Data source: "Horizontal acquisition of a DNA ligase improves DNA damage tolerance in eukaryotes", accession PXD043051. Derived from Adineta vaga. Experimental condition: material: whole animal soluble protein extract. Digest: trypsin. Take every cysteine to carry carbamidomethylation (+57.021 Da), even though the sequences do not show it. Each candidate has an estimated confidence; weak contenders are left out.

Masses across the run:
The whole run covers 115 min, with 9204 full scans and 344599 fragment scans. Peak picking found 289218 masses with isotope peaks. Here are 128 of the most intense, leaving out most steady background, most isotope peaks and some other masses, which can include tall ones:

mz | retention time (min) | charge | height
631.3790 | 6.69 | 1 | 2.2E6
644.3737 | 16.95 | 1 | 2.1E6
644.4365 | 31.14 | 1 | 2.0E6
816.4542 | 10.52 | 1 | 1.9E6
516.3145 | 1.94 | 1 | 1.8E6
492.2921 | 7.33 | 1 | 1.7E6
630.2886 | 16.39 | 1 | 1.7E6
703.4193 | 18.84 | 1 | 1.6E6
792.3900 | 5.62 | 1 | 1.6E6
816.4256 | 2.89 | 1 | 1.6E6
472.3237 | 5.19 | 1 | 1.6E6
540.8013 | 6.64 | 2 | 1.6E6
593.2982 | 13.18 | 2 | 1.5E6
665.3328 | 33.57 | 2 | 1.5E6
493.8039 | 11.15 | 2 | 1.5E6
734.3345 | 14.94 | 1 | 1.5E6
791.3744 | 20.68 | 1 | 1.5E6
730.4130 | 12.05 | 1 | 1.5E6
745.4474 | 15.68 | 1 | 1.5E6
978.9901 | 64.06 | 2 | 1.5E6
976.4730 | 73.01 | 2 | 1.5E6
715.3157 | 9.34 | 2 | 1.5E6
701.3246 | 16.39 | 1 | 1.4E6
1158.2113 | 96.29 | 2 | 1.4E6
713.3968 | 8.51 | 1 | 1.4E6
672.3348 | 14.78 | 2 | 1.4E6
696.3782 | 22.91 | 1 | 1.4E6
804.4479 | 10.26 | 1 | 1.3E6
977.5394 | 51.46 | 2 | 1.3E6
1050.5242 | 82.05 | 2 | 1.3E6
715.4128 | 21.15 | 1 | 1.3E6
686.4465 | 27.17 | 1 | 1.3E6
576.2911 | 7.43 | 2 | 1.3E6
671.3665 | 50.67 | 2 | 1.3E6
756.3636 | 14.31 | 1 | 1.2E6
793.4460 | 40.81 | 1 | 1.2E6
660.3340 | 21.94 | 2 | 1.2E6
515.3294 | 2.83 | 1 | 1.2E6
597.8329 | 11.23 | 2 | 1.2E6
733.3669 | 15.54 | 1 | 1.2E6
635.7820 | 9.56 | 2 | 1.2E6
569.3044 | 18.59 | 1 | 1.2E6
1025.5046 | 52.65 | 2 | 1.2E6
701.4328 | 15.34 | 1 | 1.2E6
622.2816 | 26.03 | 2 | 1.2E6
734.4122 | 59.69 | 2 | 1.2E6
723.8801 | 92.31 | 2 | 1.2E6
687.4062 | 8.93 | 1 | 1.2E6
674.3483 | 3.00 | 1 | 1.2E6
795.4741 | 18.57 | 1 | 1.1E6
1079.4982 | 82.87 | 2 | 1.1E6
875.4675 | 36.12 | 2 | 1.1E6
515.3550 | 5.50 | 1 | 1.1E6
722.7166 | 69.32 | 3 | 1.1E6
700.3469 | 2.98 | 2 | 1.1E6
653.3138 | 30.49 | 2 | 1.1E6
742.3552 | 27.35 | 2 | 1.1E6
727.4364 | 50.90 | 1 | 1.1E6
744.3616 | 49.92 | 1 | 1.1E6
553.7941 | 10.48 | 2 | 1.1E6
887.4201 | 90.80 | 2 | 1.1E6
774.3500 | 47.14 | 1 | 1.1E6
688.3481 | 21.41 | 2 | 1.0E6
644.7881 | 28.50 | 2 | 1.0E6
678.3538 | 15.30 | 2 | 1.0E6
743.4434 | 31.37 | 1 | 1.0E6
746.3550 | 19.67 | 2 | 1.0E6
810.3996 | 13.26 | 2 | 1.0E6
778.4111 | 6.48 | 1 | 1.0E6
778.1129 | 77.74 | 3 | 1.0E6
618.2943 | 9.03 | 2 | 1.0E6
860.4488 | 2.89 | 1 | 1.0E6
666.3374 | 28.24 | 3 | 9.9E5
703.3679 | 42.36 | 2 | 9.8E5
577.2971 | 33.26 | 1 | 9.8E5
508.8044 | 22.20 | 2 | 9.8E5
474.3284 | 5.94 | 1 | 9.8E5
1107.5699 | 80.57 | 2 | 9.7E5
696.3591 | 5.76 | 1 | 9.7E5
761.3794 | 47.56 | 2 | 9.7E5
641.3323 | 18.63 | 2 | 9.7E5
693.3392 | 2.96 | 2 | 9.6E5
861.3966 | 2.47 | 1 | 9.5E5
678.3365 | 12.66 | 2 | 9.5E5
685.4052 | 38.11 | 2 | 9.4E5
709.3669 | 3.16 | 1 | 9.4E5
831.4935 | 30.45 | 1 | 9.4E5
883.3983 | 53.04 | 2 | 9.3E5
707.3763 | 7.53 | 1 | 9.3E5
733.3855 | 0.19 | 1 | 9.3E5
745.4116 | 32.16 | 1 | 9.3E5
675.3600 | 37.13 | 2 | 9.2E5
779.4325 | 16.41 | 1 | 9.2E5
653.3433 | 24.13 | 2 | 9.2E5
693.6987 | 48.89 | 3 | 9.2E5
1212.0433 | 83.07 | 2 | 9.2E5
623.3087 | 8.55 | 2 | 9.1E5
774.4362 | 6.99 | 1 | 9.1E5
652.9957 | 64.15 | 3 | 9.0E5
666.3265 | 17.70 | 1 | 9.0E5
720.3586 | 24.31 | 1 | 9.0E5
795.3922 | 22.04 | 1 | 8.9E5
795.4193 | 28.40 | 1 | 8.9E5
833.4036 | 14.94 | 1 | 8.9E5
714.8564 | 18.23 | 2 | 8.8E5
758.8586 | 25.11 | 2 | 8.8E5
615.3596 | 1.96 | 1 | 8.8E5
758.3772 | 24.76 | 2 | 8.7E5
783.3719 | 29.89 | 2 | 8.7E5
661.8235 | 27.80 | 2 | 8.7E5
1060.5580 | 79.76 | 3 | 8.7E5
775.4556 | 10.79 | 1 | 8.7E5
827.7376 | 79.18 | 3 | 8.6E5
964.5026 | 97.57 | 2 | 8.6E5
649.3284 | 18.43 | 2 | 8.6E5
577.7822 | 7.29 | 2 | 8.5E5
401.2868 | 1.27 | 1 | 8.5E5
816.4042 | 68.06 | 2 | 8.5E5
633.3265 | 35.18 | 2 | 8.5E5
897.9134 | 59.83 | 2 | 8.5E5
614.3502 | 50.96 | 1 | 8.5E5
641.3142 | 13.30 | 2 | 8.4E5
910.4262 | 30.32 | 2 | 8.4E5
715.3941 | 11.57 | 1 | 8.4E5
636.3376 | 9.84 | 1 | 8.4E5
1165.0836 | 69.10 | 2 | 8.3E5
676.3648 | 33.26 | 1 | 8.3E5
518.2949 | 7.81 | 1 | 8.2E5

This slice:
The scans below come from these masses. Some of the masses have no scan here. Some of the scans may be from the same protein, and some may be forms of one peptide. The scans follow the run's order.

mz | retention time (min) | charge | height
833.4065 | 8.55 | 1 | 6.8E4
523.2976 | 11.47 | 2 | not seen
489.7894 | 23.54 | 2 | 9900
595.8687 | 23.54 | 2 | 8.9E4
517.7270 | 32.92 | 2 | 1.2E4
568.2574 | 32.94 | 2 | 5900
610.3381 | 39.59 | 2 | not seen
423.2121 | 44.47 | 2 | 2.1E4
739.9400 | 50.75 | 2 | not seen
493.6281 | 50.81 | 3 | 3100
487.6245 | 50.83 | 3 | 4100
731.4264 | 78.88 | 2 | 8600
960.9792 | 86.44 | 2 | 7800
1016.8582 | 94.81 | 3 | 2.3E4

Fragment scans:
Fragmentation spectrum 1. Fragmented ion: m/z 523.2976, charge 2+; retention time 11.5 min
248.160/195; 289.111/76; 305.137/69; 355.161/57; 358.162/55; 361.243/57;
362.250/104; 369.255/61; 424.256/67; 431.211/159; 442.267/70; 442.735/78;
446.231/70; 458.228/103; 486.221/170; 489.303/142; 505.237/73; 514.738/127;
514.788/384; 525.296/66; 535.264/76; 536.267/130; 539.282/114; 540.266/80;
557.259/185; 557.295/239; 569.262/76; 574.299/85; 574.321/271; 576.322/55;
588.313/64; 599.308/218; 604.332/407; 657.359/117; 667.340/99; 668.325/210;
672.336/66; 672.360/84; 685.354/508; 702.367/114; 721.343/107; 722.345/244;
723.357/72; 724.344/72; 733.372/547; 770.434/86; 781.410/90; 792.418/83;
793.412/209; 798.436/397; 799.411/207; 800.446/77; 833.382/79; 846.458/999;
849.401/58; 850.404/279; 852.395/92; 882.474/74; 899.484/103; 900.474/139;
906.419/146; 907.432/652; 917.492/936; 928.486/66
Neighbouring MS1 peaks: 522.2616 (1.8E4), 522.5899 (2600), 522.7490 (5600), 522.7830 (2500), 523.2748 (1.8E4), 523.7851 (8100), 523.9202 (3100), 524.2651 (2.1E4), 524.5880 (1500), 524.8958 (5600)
Fragment annotation:
mz,ion
248.160,y2 +TK
361.243,y3 +I
489.303,y4 +Q
604.332,y5 +D
733.372,y6 +E
846.458,y7 +L
917.492,y8 +A
442.267,b4
557.295,b5 +D
685.354,b6 +Q
798.436,b7 +I
899.484,b8 +T
900.474,y8-NH3
424.256,b4-H2O
539.282,b5-H2O
540.266,b5-NH3
667.340,b6-H2O
668.325,b6-NH3
781.410,b7-NH3
657.359,a6
514.788,prec-NH3^2+
358.162,int. LED
458.228,int. DQIT
486.221,int. LEDQ
Leading candidate: KALEDQITK, probability 0.99

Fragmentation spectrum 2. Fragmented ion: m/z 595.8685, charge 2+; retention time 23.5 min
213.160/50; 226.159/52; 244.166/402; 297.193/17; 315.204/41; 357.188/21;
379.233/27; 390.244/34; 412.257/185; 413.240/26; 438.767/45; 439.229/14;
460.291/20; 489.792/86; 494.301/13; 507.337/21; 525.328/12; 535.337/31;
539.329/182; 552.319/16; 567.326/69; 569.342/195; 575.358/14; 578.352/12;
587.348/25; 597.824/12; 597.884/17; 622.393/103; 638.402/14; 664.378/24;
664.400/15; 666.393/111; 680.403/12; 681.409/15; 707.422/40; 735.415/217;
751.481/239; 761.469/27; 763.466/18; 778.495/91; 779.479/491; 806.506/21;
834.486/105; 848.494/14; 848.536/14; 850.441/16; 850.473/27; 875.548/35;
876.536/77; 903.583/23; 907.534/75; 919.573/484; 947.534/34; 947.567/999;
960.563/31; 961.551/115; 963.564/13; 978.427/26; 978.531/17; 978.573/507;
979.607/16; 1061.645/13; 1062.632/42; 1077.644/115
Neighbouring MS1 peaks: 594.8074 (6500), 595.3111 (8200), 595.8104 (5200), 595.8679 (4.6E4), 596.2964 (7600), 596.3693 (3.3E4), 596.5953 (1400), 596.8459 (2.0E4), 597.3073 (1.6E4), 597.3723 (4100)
Fragment annotation:
mz,ion
244.166,y2 +PK
315.204,y3 +A
412.257,y4 +P
622.393,y6 +PL
778.495,y7 +R
907.534,y8 +E
978.573,y9 +A
489.792,y9^2+
1077.644,y10 +V
539.329,y10^2+
213.160,b2 +LV
413.240,b4 +AE
569.342,b5 +R
666.393,b6 +P
779.479,b7 +L
390.244,b7^2+
876.536,b8 +P
438.767,b8^2+
947.567,b9 +A
297.193,y3-H2O
960.563,y9-H2O
961.551,y9-NH3
552.319,b5-NH3
761.469,b7-H2O
638.402,a6
751.481,a7
848.536,a8
919.573,a9
587.348,prec-NH3^2+
357.188,int. AER
379.233,int. PLPA
Leading candidate: LVAERPLPAPK, probability 0.99

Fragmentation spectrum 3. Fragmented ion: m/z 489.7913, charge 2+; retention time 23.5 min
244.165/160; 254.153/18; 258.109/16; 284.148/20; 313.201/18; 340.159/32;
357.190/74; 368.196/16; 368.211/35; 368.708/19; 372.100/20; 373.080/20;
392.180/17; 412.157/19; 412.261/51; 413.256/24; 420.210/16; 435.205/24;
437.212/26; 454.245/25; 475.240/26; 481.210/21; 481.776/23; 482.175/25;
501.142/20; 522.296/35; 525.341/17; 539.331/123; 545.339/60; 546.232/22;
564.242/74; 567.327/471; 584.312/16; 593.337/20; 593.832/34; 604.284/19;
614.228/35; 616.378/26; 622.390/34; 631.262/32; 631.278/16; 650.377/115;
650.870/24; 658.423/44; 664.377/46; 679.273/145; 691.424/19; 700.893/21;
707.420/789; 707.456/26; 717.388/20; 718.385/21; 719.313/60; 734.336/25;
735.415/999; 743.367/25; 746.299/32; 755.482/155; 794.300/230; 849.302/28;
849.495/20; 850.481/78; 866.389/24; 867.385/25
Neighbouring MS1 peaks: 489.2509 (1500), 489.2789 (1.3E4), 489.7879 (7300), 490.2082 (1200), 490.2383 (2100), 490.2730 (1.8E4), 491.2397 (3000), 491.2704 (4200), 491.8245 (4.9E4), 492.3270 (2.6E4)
Compared with scan 2, the neutral mass is about 212.15 Da lighter. The two peak together, so the shorter may have broken off the longer in the ion source. Shared peaks include that scan's y2, y4 and y6. Shifted by that mass: scan 2's b5 to 357.190 (b3 here), b6 to 454.245 (b4 here), b7 to 567.327 (b5 here), b8 to 664.377 (b6 here), b9 to 735.415 (b7 here).
Fragment annotation:
mz,ion
244.165,y2 +PK
412.261,y4 +PA
525.341,y5 +L
622.390,y6 +P
357.190,b3 +AER
454.245,b4 +P
567.327,b5 +L
664.377,b6 +P
735.415,b7 +A
368.211,b7^2+
340.159,b3-NH3
437.212,b4-NH3
718.385,b7-NH3
539.331,a5
707.420,a7
Leading candidate: AERPLPAPK, probability 0.98

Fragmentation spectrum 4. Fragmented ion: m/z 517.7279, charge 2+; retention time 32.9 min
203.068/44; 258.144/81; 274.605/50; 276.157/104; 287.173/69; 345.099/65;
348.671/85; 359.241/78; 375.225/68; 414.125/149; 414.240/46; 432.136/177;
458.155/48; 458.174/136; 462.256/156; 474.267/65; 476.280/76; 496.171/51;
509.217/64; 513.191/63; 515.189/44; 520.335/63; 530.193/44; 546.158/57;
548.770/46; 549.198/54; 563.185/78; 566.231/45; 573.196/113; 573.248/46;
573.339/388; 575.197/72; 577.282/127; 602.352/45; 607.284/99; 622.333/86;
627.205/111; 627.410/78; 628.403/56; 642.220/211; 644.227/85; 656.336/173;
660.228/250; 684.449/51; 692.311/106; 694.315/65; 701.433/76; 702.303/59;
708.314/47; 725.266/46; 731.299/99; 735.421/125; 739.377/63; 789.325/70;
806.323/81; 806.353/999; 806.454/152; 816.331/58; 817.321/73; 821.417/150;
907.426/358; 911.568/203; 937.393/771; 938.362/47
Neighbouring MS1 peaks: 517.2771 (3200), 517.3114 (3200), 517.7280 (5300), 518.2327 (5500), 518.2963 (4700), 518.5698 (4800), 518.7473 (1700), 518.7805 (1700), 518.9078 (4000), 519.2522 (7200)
Fragment annotation:
mz,ion
276.157,y2 +EK
375.225,y3 +V
462.256,y4 +S
577.282,y5 +D
692.311,y6 +D
806.353,y7 +N
937.393,y8 +M
458.174,b4
573.196,b5 +D
660.228,b6 +S
258.144,y2-H2O
789.325,y7-NH3
642.220,b6-H2O
509.217,prec-NH3^2+
203.068,int. DS
432.136,int. NDDS
Leading candidate: PMNDDSVEK, probability 0.99

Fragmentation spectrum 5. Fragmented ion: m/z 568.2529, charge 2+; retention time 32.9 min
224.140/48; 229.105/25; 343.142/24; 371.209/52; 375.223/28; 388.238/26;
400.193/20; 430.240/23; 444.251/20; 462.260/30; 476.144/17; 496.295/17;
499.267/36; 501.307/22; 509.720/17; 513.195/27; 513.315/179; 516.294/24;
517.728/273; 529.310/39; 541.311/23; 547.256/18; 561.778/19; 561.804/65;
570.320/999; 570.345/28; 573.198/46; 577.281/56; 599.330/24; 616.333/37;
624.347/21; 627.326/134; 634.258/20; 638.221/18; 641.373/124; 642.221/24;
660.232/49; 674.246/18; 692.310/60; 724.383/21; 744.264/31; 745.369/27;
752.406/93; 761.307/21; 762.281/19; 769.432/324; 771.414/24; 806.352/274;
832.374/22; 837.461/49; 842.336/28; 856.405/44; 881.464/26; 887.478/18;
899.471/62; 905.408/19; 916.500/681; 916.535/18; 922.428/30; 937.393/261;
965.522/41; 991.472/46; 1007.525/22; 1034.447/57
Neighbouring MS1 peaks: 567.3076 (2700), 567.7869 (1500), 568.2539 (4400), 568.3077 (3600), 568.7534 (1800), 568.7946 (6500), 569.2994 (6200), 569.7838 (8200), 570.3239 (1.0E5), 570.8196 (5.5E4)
Relative to scan 4, this peptide measures about 101.05 Da heavier. The two peak together, so the shorter may have broken off the longer in the ion source. Recurring here: scan 4's y3, y4, y5, y6, y7 and y8. Shifted by that mass: scan 4's b5 to 674.246 (b6 here).
Fragment annotation:
mz,ion
375.223,y3 +VEK
462.260,y4 +S
577.281,y5 +D
692.310,y6 +D
806.352,y7 +N
937.393,y8 +M
1034.447,y9 +P
517.728,y9^2+
674.246,b6
842.336,b8-H2O
343.142,int. PMN
476.144,int. MNDD
573.198,int. PMNDD
660.232,int. PMNDDS
Leading candidate: TPMNDDSVEK, probability 0.99

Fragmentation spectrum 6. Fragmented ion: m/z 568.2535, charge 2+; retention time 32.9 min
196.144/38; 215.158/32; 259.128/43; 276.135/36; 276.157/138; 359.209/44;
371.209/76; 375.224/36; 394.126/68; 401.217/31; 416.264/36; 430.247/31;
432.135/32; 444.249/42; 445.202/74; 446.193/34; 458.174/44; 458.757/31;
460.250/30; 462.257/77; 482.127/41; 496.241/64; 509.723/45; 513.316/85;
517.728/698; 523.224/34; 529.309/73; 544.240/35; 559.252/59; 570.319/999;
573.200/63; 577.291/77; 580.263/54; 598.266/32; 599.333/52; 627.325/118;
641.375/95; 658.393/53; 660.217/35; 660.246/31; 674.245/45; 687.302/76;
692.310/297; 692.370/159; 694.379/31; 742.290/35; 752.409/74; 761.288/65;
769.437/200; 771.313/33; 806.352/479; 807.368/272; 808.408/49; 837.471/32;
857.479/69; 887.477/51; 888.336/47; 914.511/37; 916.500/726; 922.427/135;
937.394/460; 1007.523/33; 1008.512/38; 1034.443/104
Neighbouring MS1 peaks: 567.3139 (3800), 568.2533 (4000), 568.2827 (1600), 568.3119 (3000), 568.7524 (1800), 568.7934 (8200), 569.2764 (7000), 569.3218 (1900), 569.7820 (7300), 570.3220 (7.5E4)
The same precursor as scan 5 and at about the same time. The peaks in common include scan 5's y3, y4, y5, y6, y7, y8, y9 and y9^2+.
Fragment annotation:
mz,ion
276.157,y2 +EK
375.224,y3 +V
462.257,y4 +S
577.291,y5 +D
692.310,y6 +D
806.352,y7 +N
937.394,y8 +M
1034.443,y9 +P
517.728,y9^2+
674.245,b6
761.288,b7 +S
259.128,y2-NH3
444.249,y4-H2O
559.252,prec-H2O^2+
432.135,int. NDDS
458.174,int. PMND
573.200,int. PMNDD
Leading candidate: TPMNDDSVEK, probability 0.99

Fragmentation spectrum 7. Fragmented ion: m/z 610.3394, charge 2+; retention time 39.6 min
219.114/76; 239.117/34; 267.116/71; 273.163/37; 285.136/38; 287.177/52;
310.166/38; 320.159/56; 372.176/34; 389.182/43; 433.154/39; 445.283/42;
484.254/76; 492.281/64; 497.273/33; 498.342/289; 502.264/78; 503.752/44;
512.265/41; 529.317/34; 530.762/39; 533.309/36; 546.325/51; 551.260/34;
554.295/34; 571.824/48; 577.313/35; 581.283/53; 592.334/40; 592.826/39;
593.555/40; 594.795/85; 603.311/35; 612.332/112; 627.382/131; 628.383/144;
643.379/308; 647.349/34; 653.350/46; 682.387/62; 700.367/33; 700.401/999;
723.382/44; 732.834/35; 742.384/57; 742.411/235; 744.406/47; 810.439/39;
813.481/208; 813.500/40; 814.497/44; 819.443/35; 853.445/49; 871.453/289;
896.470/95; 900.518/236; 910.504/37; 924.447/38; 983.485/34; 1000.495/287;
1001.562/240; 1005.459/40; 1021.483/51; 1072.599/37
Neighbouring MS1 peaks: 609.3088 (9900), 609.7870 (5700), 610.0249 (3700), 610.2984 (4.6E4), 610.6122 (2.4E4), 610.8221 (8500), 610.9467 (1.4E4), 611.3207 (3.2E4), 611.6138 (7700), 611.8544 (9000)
Fragment annotation:
mz,ion
445.283,y4
546.325,y5 +T
643.379,y6 +P
700.401,y7 +G
813.481,y8 +I
900.518,y9 +S
1001.562,y10 +T
1072.599,y11 +A
219.114,b2 +FA
320.159,b3 +T
682.387,y7-H2O
492.281,y10-H2O^2+
389.182,b4-H2O
502.264,b5-H2O
497.273,int. PTGQL
Leading candidate: FATSIGPTGQLK, probability 0.99

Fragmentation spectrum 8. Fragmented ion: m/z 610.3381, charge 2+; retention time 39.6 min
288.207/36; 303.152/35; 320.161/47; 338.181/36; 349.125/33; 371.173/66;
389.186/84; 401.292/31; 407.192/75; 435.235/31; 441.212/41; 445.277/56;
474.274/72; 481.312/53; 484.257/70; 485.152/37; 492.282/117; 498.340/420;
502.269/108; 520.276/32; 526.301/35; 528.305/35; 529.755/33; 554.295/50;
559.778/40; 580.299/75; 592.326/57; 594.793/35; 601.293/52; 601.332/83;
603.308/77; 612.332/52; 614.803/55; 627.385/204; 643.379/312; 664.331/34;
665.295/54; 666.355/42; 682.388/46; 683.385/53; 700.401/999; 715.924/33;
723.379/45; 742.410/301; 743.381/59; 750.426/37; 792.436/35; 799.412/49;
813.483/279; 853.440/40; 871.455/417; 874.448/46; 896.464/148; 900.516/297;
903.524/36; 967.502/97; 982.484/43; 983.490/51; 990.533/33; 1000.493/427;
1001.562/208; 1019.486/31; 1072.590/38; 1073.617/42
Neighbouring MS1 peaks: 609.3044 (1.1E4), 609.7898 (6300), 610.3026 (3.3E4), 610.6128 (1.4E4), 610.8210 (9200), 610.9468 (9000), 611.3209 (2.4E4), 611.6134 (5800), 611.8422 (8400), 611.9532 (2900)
Same precursor as scan 7 and at about the same time. Recurring here: scan 7's b3, y4, y6, y7, y8, y9 and y10.
Fragment annotation:
mz,ion
445.277,y4
643.379,y6 +PT
700.401,y7 +G
813.483,y8 +I
900.516,y9 +S
1001.562,y10 +T
320.161,b3 +FAT
407.192,b4 +S
520.276,b5 +I
682.388,y7-H2O
492.282,y10-H2O^2+
389.186,b4-H2O
502.269,b5-H2O
601.332,prec-H2O^2+
Leading candidate: FATSIGPTGQLK, probability 0.99

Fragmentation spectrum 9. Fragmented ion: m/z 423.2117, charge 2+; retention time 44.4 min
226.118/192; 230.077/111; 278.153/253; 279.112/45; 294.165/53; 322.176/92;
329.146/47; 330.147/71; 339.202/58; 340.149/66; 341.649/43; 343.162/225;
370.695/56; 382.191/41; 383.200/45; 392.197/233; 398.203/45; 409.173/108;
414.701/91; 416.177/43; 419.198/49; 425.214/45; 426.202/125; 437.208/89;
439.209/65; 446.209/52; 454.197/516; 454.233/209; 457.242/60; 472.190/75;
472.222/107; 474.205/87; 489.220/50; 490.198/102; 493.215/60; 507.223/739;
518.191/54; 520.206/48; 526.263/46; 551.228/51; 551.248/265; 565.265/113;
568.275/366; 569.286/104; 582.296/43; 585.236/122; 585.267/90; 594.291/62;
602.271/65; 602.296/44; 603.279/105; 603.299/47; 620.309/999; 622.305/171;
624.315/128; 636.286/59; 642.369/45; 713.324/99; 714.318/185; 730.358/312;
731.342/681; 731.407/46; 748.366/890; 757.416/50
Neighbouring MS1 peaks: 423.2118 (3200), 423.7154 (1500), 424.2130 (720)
Fragment annotation:
mz,ion
278.153,y2 +MK
392.197,y3 +N
507.223,y4 +D
620.309,y5 +I
748.366,y6 +Q
226.118,b2 +PQ
339.202,b3 +I
454.233,b4 +D
568.275,b5 +N
490.198,y4-NH3
602.296,y5-H2O
603.279,y5-NH3
730.358,y6-H2O
731.342,y6-NH3
322.176,b3-NH3
437.208,b4-NH3
551.248,b5-NH3
414.701,prec-NH3^2+
230.077,int. DN
343.162,int. IDN
474.205,int. IDNM
Leading candidate: PQIDNMK, probability 0.98

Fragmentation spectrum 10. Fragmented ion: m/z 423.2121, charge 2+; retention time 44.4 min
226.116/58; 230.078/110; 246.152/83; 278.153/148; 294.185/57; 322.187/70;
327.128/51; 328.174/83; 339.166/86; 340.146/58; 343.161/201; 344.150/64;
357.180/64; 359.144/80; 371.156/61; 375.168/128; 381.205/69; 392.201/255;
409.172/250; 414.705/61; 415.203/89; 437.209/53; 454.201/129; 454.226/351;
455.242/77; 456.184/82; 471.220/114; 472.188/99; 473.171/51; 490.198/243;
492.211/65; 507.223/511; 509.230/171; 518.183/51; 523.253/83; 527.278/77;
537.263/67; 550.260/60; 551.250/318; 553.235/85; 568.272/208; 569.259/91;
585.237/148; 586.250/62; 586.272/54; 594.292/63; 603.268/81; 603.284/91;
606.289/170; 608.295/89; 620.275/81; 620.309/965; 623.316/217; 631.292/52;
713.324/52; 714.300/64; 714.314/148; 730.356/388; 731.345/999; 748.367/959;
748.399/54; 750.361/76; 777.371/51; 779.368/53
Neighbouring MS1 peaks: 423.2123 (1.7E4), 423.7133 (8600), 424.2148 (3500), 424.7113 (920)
Same precursor as scan 9 and at about the same time. Recurring here: that scan's b2, b4, b5, y2, y3, y4, y5 and y6.
Fragment annotation:
mz,ion
278.153,y2 +MK
392.201,y3 +N
507.223,y4 +D
620.309,y5 +I
748.367,y6 +Q
226.116,b2 +PQ
454.226,b4 +ID
568.272,b5 +N
375.168,y3-NH3
490.198,y4-NH3
603.284,y5-NH3
730.356,y6-H2O
731.345,y6-NH3
437.209,b4-NH3
550.260,b5-H2O
551.250,b5-NH3
414.705,prec-NH3^2+
230.078,int. DN
343.161,int. IDN
471.220,int. QIDN
Leading candidate: PQIDNMK, probability 0.98

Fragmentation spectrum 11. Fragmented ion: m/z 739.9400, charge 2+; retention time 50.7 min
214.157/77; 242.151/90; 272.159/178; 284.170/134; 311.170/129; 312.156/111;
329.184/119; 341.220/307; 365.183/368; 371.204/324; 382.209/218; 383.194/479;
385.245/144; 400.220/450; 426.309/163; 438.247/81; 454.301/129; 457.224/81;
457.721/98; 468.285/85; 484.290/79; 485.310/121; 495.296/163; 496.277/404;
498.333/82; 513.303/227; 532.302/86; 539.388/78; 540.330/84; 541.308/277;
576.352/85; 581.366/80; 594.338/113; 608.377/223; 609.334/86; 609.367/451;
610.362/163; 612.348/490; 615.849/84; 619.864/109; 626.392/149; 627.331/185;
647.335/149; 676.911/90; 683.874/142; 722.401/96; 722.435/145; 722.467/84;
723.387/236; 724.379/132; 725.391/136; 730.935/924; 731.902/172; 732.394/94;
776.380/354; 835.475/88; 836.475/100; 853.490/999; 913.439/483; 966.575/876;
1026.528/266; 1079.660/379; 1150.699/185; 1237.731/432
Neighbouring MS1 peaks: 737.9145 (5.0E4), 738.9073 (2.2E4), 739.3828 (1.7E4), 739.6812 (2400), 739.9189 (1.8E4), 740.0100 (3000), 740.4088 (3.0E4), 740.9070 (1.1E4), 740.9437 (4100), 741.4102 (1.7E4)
Fragment annotation:
mz,ion
284.170,y2 +HK
371.204,y3 +S
484.290,y4 +I
541.308,y5 +G
612.348,y6 +A
853.490,y8 +IQ
966.575,y9 +L
1079.660,y10 +I
540.330,y10^2+
1150.699,y11 +A
1237.731,y12 +S
242.151,b2 +QI
329.184,b3 +S
400.220,b4 +A
513.303,b5 +I
626.392,b6 +L
594.338,y6-H2O
722.401,y7-H2O
723.387,y7-NH3
835.475,y8-H2O
836.475,y8-NH3
610.362,y12-H2O^2+
311.170,b3-H2O
312.156,b3-NH3
382.209,b4-H2O
383.194,b4-NH3
495.296,b5-H2O
496.277,b5-NH3
608.377,b6-H2O
609.367,b6-NH3
214.157,a2
485.310,a5
730.935,prec-H2O^2+
272.159,int. ISA
385.245,int. ISAI
Leading candidate: QISAILIQAGISHK, probability 0.99

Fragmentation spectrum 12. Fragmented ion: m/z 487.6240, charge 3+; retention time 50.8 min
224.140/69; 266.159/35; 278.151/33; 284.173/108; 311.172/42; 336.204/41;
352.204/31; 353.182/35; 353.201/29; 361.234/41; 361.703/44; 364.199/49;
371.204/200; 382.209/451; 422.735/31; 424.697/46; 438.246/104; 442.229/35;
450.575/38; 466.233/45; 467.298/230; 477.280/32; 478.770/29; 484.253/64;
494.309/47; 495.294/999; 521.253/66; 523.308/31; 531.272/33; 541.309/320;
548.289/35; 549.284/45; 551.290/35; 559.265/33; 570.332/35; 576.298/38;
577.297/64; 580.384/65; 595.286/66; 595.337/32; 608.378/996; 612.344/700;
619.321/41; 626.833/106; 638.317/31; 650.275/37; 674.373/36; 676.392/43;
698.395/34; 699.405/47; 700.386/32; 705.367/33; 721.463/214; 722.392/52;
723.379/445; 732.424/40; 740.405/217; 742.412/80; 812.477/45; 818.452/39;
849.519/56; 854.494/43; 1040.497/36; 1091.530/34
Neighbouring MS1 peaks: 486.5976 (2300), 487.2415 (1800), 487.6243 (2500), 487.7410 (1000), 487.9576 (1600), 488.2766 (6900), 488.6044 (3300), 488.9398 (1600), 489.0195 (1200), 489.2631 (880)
Against scan 11, the neutral mass is about 18.02 Da lighter. The peaks in common include scan 11's y2, y3, y5 and y6. Shifted by that mass: that scan's b3 to 311.172, b4 to 382.209, b5 to 495.294, b6 to 608.378.
Fragment annotation:
mz,ion
284.173,y2 +HK
371.204,y3 +S
541.309,y5 +GI
612.344,y6 +A
740.405,y7 +Q
311.172,b3 +QIS[-18.0106]
382.209,b4 +A
495.294,b5 +I
608.378,b6 +L
721.463,b7 +I
849.519,b8 +Q
266.159,y2-H2O
722.392,y7-H2O
723.379,y7-NH3
361.703,y7-H2O^2+
224.140,b2-H2O
364.199,b4-H2O
477.280,b5-H2O
467.298,a5
580.384,a6
Leading candidate: QIS[-18.0106]AILIQAGISHK, probability 0.80; or something else, probability 0.20

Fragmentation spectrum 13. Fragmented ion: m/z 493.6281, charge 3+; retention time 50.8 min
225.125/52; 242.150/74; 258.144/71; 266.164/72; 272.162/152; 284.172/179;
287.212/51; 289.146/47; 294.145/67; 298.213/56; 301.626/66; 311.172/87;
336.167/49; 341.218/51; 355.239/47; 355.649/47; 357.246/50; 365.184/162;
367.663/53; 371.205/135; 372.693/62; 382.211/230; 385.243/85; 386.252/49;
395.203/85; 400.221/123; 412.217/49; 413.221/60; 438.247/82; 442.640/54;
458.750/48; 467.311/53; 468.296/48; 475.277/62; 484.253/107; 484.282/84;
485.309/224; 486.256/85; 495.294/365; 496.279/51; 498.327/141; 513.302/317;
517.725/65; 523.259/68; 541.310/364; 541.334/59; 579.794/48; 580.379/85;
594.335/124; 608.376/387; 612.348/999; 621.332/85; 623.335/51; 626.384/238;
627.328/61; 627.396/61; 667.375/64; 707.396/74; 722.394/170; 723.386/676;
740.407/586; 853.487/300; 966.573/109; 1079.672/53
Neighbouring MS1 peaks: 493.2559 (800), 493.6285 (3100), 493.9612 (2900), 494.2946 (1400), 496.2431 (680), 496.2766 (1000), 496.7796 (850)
The same neutral mass as scan 11, in a different charge state and at about the same time. The peaks in common include scan 11's y2, y3, y4, y5, y6, y8, y9 and y10.
Fragment annotation:
mz,ion
284.172,y2 +HK
371.205,y3 +S
484.282,y4 +I
541.310,y5 +G
612.348,y6 +A
740.407,y7 +Q
853.487,y8 +I
966.573,y9 +L
1079.672,y10 +I
242.150,b2 +QI
400.221,b4 +SA
513.302,b5 +I
626.384,b6 +L
594.335,y6-H2O
722.394,y7-H2O
723.386,y7-NH3
475.277,y9-NH3^2+
225.125,b2-NH3
311.172,b3-H2O
382.211,b4-H2O
495.294,b5-H2O
496.279,b5-NH3
608.376,b6-H2O
485.309,a5
258.144,int. GIS
272.162,int. ISA
298.213,int. AIL
385.243,int. ISAI
395.203,int. GISH
Leading candidate: QISAILIQAGISHK, probability 0.99

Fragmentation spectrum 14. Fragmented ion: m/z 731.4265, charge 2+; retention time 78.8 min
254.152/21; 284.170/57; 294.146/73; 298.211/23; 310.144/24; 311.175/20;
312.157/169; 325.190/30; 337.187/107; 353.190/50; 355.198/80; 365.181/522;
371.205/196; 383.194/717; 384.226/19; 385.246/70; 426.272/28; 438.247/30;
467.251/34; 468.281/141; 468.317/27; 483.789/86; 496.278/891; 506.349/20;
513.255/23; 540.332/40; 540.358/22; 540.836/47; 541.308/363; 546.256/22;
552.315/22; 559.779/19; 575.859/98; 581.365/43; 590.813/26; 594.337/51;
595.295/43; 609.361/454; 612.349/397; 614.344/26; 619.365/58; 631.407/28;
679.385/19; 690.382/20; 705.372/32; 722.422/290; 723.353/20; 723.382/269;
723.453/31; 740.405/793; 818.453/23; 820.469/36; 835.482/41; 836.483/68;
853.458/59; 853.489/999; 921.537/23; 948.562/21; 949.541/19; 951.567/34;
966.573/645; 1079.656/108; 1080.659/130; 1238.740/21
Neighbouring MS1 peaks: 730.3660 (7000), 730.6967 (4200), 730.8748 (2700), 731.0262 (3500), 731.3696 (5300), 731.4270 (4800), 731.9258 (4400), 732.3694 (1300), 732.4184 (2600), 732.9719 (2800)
Compared with scan 13, this peptide measures about 17.02 Da lighter. Recurring here: scan 13's y2, y3, y5, y6, y7, y8, y9 and y10. Moved by the same mass: that scan's b4 to 383.194, b5 to 496.278, b6 to 609.361.
Fragment annotation:
mz,ion
284.170,y2 +HK
371.205,y3 +S
541.308,y5 +GI
612.349,y6 +A
740.405,y7 +Q
853.489,y8 +I
966.573,y9 +L
483.789,y9^2+
1079.656,y10 +I
540.332,y10^2+
575.859,y11^2+ +A
619.365,y12^2+ +S
312.157,b3 +[-17.0265]-QIS
383.194,b4 +A
496.278,b5 +I
609.361,b6 +L
921.537,b9 +IQA
353.190,y3-H2O
594.337,y6-H2O
723.382,y7-NH3
835.482,y8-H2O
948.562,y9-H2O
949.541,y9-NH3
294.146,b3-H2O
365.181,b4-H2O
355.198,a4
468.281,a5
581.365,a6
722.422,prec-H2O^2+
298.211,int. AIL
385.246,int. ISAI
426.272,int. LIQA
468.317,int. ILIQ
540.836,y10^2+ isotope
1080.659,y10 isotope
Leading candidate: [-17.0265]-QISAILIQAGISHK, probability 0.99

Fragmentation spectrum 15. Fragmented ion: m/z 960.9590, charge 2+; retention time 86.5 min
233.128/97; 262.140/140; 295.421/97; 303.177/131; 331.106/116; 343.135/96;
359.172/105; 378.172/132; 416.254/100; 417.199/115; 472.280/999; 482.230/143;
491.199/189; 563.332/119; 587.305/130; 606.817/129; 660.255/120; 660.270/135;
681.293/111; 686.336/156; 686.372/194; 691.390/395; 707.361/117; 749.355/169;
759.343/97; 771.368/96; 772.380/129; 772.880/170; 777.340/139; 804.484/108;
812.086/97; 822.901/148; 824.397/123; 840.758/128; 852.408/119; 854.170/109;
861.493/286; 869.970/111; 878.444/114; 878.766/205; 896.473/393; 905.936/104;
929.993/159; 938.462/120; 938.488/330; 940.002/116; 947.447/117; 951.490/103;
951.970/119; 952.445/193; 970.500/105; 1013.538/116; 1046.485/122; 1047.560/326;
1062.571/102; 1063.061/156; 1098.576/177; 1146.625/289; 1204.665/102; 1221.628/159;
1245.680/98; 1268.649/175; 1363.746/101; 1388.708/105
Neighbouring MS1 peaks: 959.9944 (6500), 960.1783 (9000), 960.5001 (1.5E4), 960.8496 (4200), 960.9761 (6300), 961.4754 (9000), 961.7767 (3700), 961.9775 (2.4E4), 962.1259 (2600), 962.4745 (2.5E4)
Fragment annotation:
mz,ion
262.140,y2 +DK
472.280,y4 +PI
587.305,y5 +D
686.372,y6 +V
970.500,y8 +HF
606.817,y10^2+ +IE
772.380,y13^2+ +MAE
822.901,y14^2+ +T
491.199,b4-H2O
952.445,prec-NH3^2+
772.880,y13^2+ isotope
Leading candidate: EFTMAEIEHFVDPIDK, probability 0.99

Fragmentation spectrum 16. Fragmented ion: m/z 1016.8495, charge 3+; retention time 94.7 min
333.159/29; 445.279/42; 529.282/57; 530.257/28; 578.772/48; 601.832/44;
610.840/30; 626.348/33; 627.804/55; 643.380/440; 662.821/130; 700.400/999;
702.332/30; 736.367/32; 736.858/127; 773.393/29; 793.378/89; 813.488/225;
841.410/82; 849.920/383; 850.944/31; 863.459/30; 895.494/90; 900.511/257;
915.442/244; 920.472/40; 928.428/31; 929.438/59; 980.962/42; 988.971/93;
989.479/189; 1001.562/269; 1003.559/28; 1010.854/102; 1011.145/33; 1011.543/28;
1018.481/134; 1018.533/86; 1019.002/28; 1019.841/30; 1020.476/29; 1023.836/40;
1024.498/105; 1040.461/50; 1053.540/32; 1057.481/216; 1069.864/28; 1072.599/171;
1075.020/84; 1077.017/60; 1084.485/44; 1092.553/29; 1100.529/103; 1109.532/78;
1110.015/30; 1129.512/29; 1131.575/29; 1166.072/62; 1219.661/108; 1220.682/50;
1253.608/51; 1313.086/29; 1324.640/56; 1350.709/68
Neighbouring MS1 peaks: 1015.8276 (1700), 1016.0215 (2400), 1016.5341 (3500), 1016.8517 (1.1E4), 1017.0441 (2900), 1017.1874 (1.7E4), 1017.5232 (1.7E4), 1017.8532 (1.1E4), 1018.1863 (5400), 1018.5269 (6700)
Against scan 7, this peptide measures about 1828.86 Da heavier. Shared peaks include scan 7's y4, y6, y7, y8, y9, y10 and y11.
Fragment annotation:
mz,ion
445.279,y4
643.380,y6 +PT
700.400,y7 +G
813.488,y8 +I
900.511,y9 +S
1001.562,y10 +T
1072.599,y11 +A
1219.661,y12 +F
1350.709,y13 +M
841.410,b8
928.428,b9 +S
1057.481,b10 +E
1253.608,b12 +PV
1324.640,b13 +A
626.348,y6-NH3
601.832,y12-NH3^2+
1040.461,b10-NH3
1010.854,prec-H2O^3+
333.159,int. AFN
Leading candidate: SPVTNNDLSEPVAFNLMFATSIGPTGQLK, probability 0.98

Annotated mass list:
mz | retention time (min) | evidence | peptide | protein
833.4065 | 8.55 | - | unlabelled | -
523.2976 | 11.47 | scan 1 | KALEDQITK | a variant or close relative of glycine--tRNA ligase (A0A813SB71)
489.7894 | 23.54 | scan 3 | AERPLPAPK | a variant or close relative of glycine--tRNA ligase (A0A813SB71)
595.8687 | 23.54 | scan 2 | LVAERPLPAPK | a variant or close relative of glycine--tRNA ligase (A0A813SB71)
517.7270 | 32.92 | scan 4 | PMNDDSVEK | glycine--tRNA ligase (A0A813SB71)
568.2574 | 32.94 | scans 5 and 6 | TPMNDDSVEK | glycine--tRNA ligase (A0A813SB71)
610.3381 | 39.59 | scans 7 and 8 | FATSIGPTGQLK | glycine--tRNA ligase (A0A813SB71)
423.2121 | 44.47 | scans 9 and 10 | PQIDNMK | a variant or close relative of glycine--tRNA ligase (A0A813SB71)
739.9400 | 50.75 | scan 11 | QISAILIQAGISHK | a variant or close relative of glycine--tRNA ligase (A0A813SB71)
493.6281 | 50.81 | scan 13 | QISAILIQAGISHK | a variant or close relative of glycine--tRNA ligase (A0A813SB71)
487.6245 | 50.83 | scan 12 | QIS[-18.0106]AILIQAGISHK (uncertain) | a variant or close relative of glycine--tRNA ligase (A0A813SB71), if the peptide is right
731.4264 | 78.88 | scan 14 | [-17.0265]-QISAILIQAGISHK | a variant or close relative of glycine--tRNA ligase (A0A813SB71)
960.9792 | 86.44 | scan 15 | EFTMAEIEHFVDPIDK | a variant or close relative of glycine--tRNA ligase (A0A813SB71)
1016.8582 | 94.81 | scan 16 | SPVTNNDLSEPVAFNLMFATSIGPTGQLK | a variant or close relative of glycine--tRNA ligase (A0A813SB71)

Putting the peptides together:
- Scans 1, 2, 3, 4, 5, 6, 7, 8, 9, 10, 11, 13, 14, 15 and 16: 10 peptides of glycine--tRNA ligase (OKA104_LOCUS15657, A0A813SB71, Adineta steineri) or of its close relatives. Scan 12 may belong here too.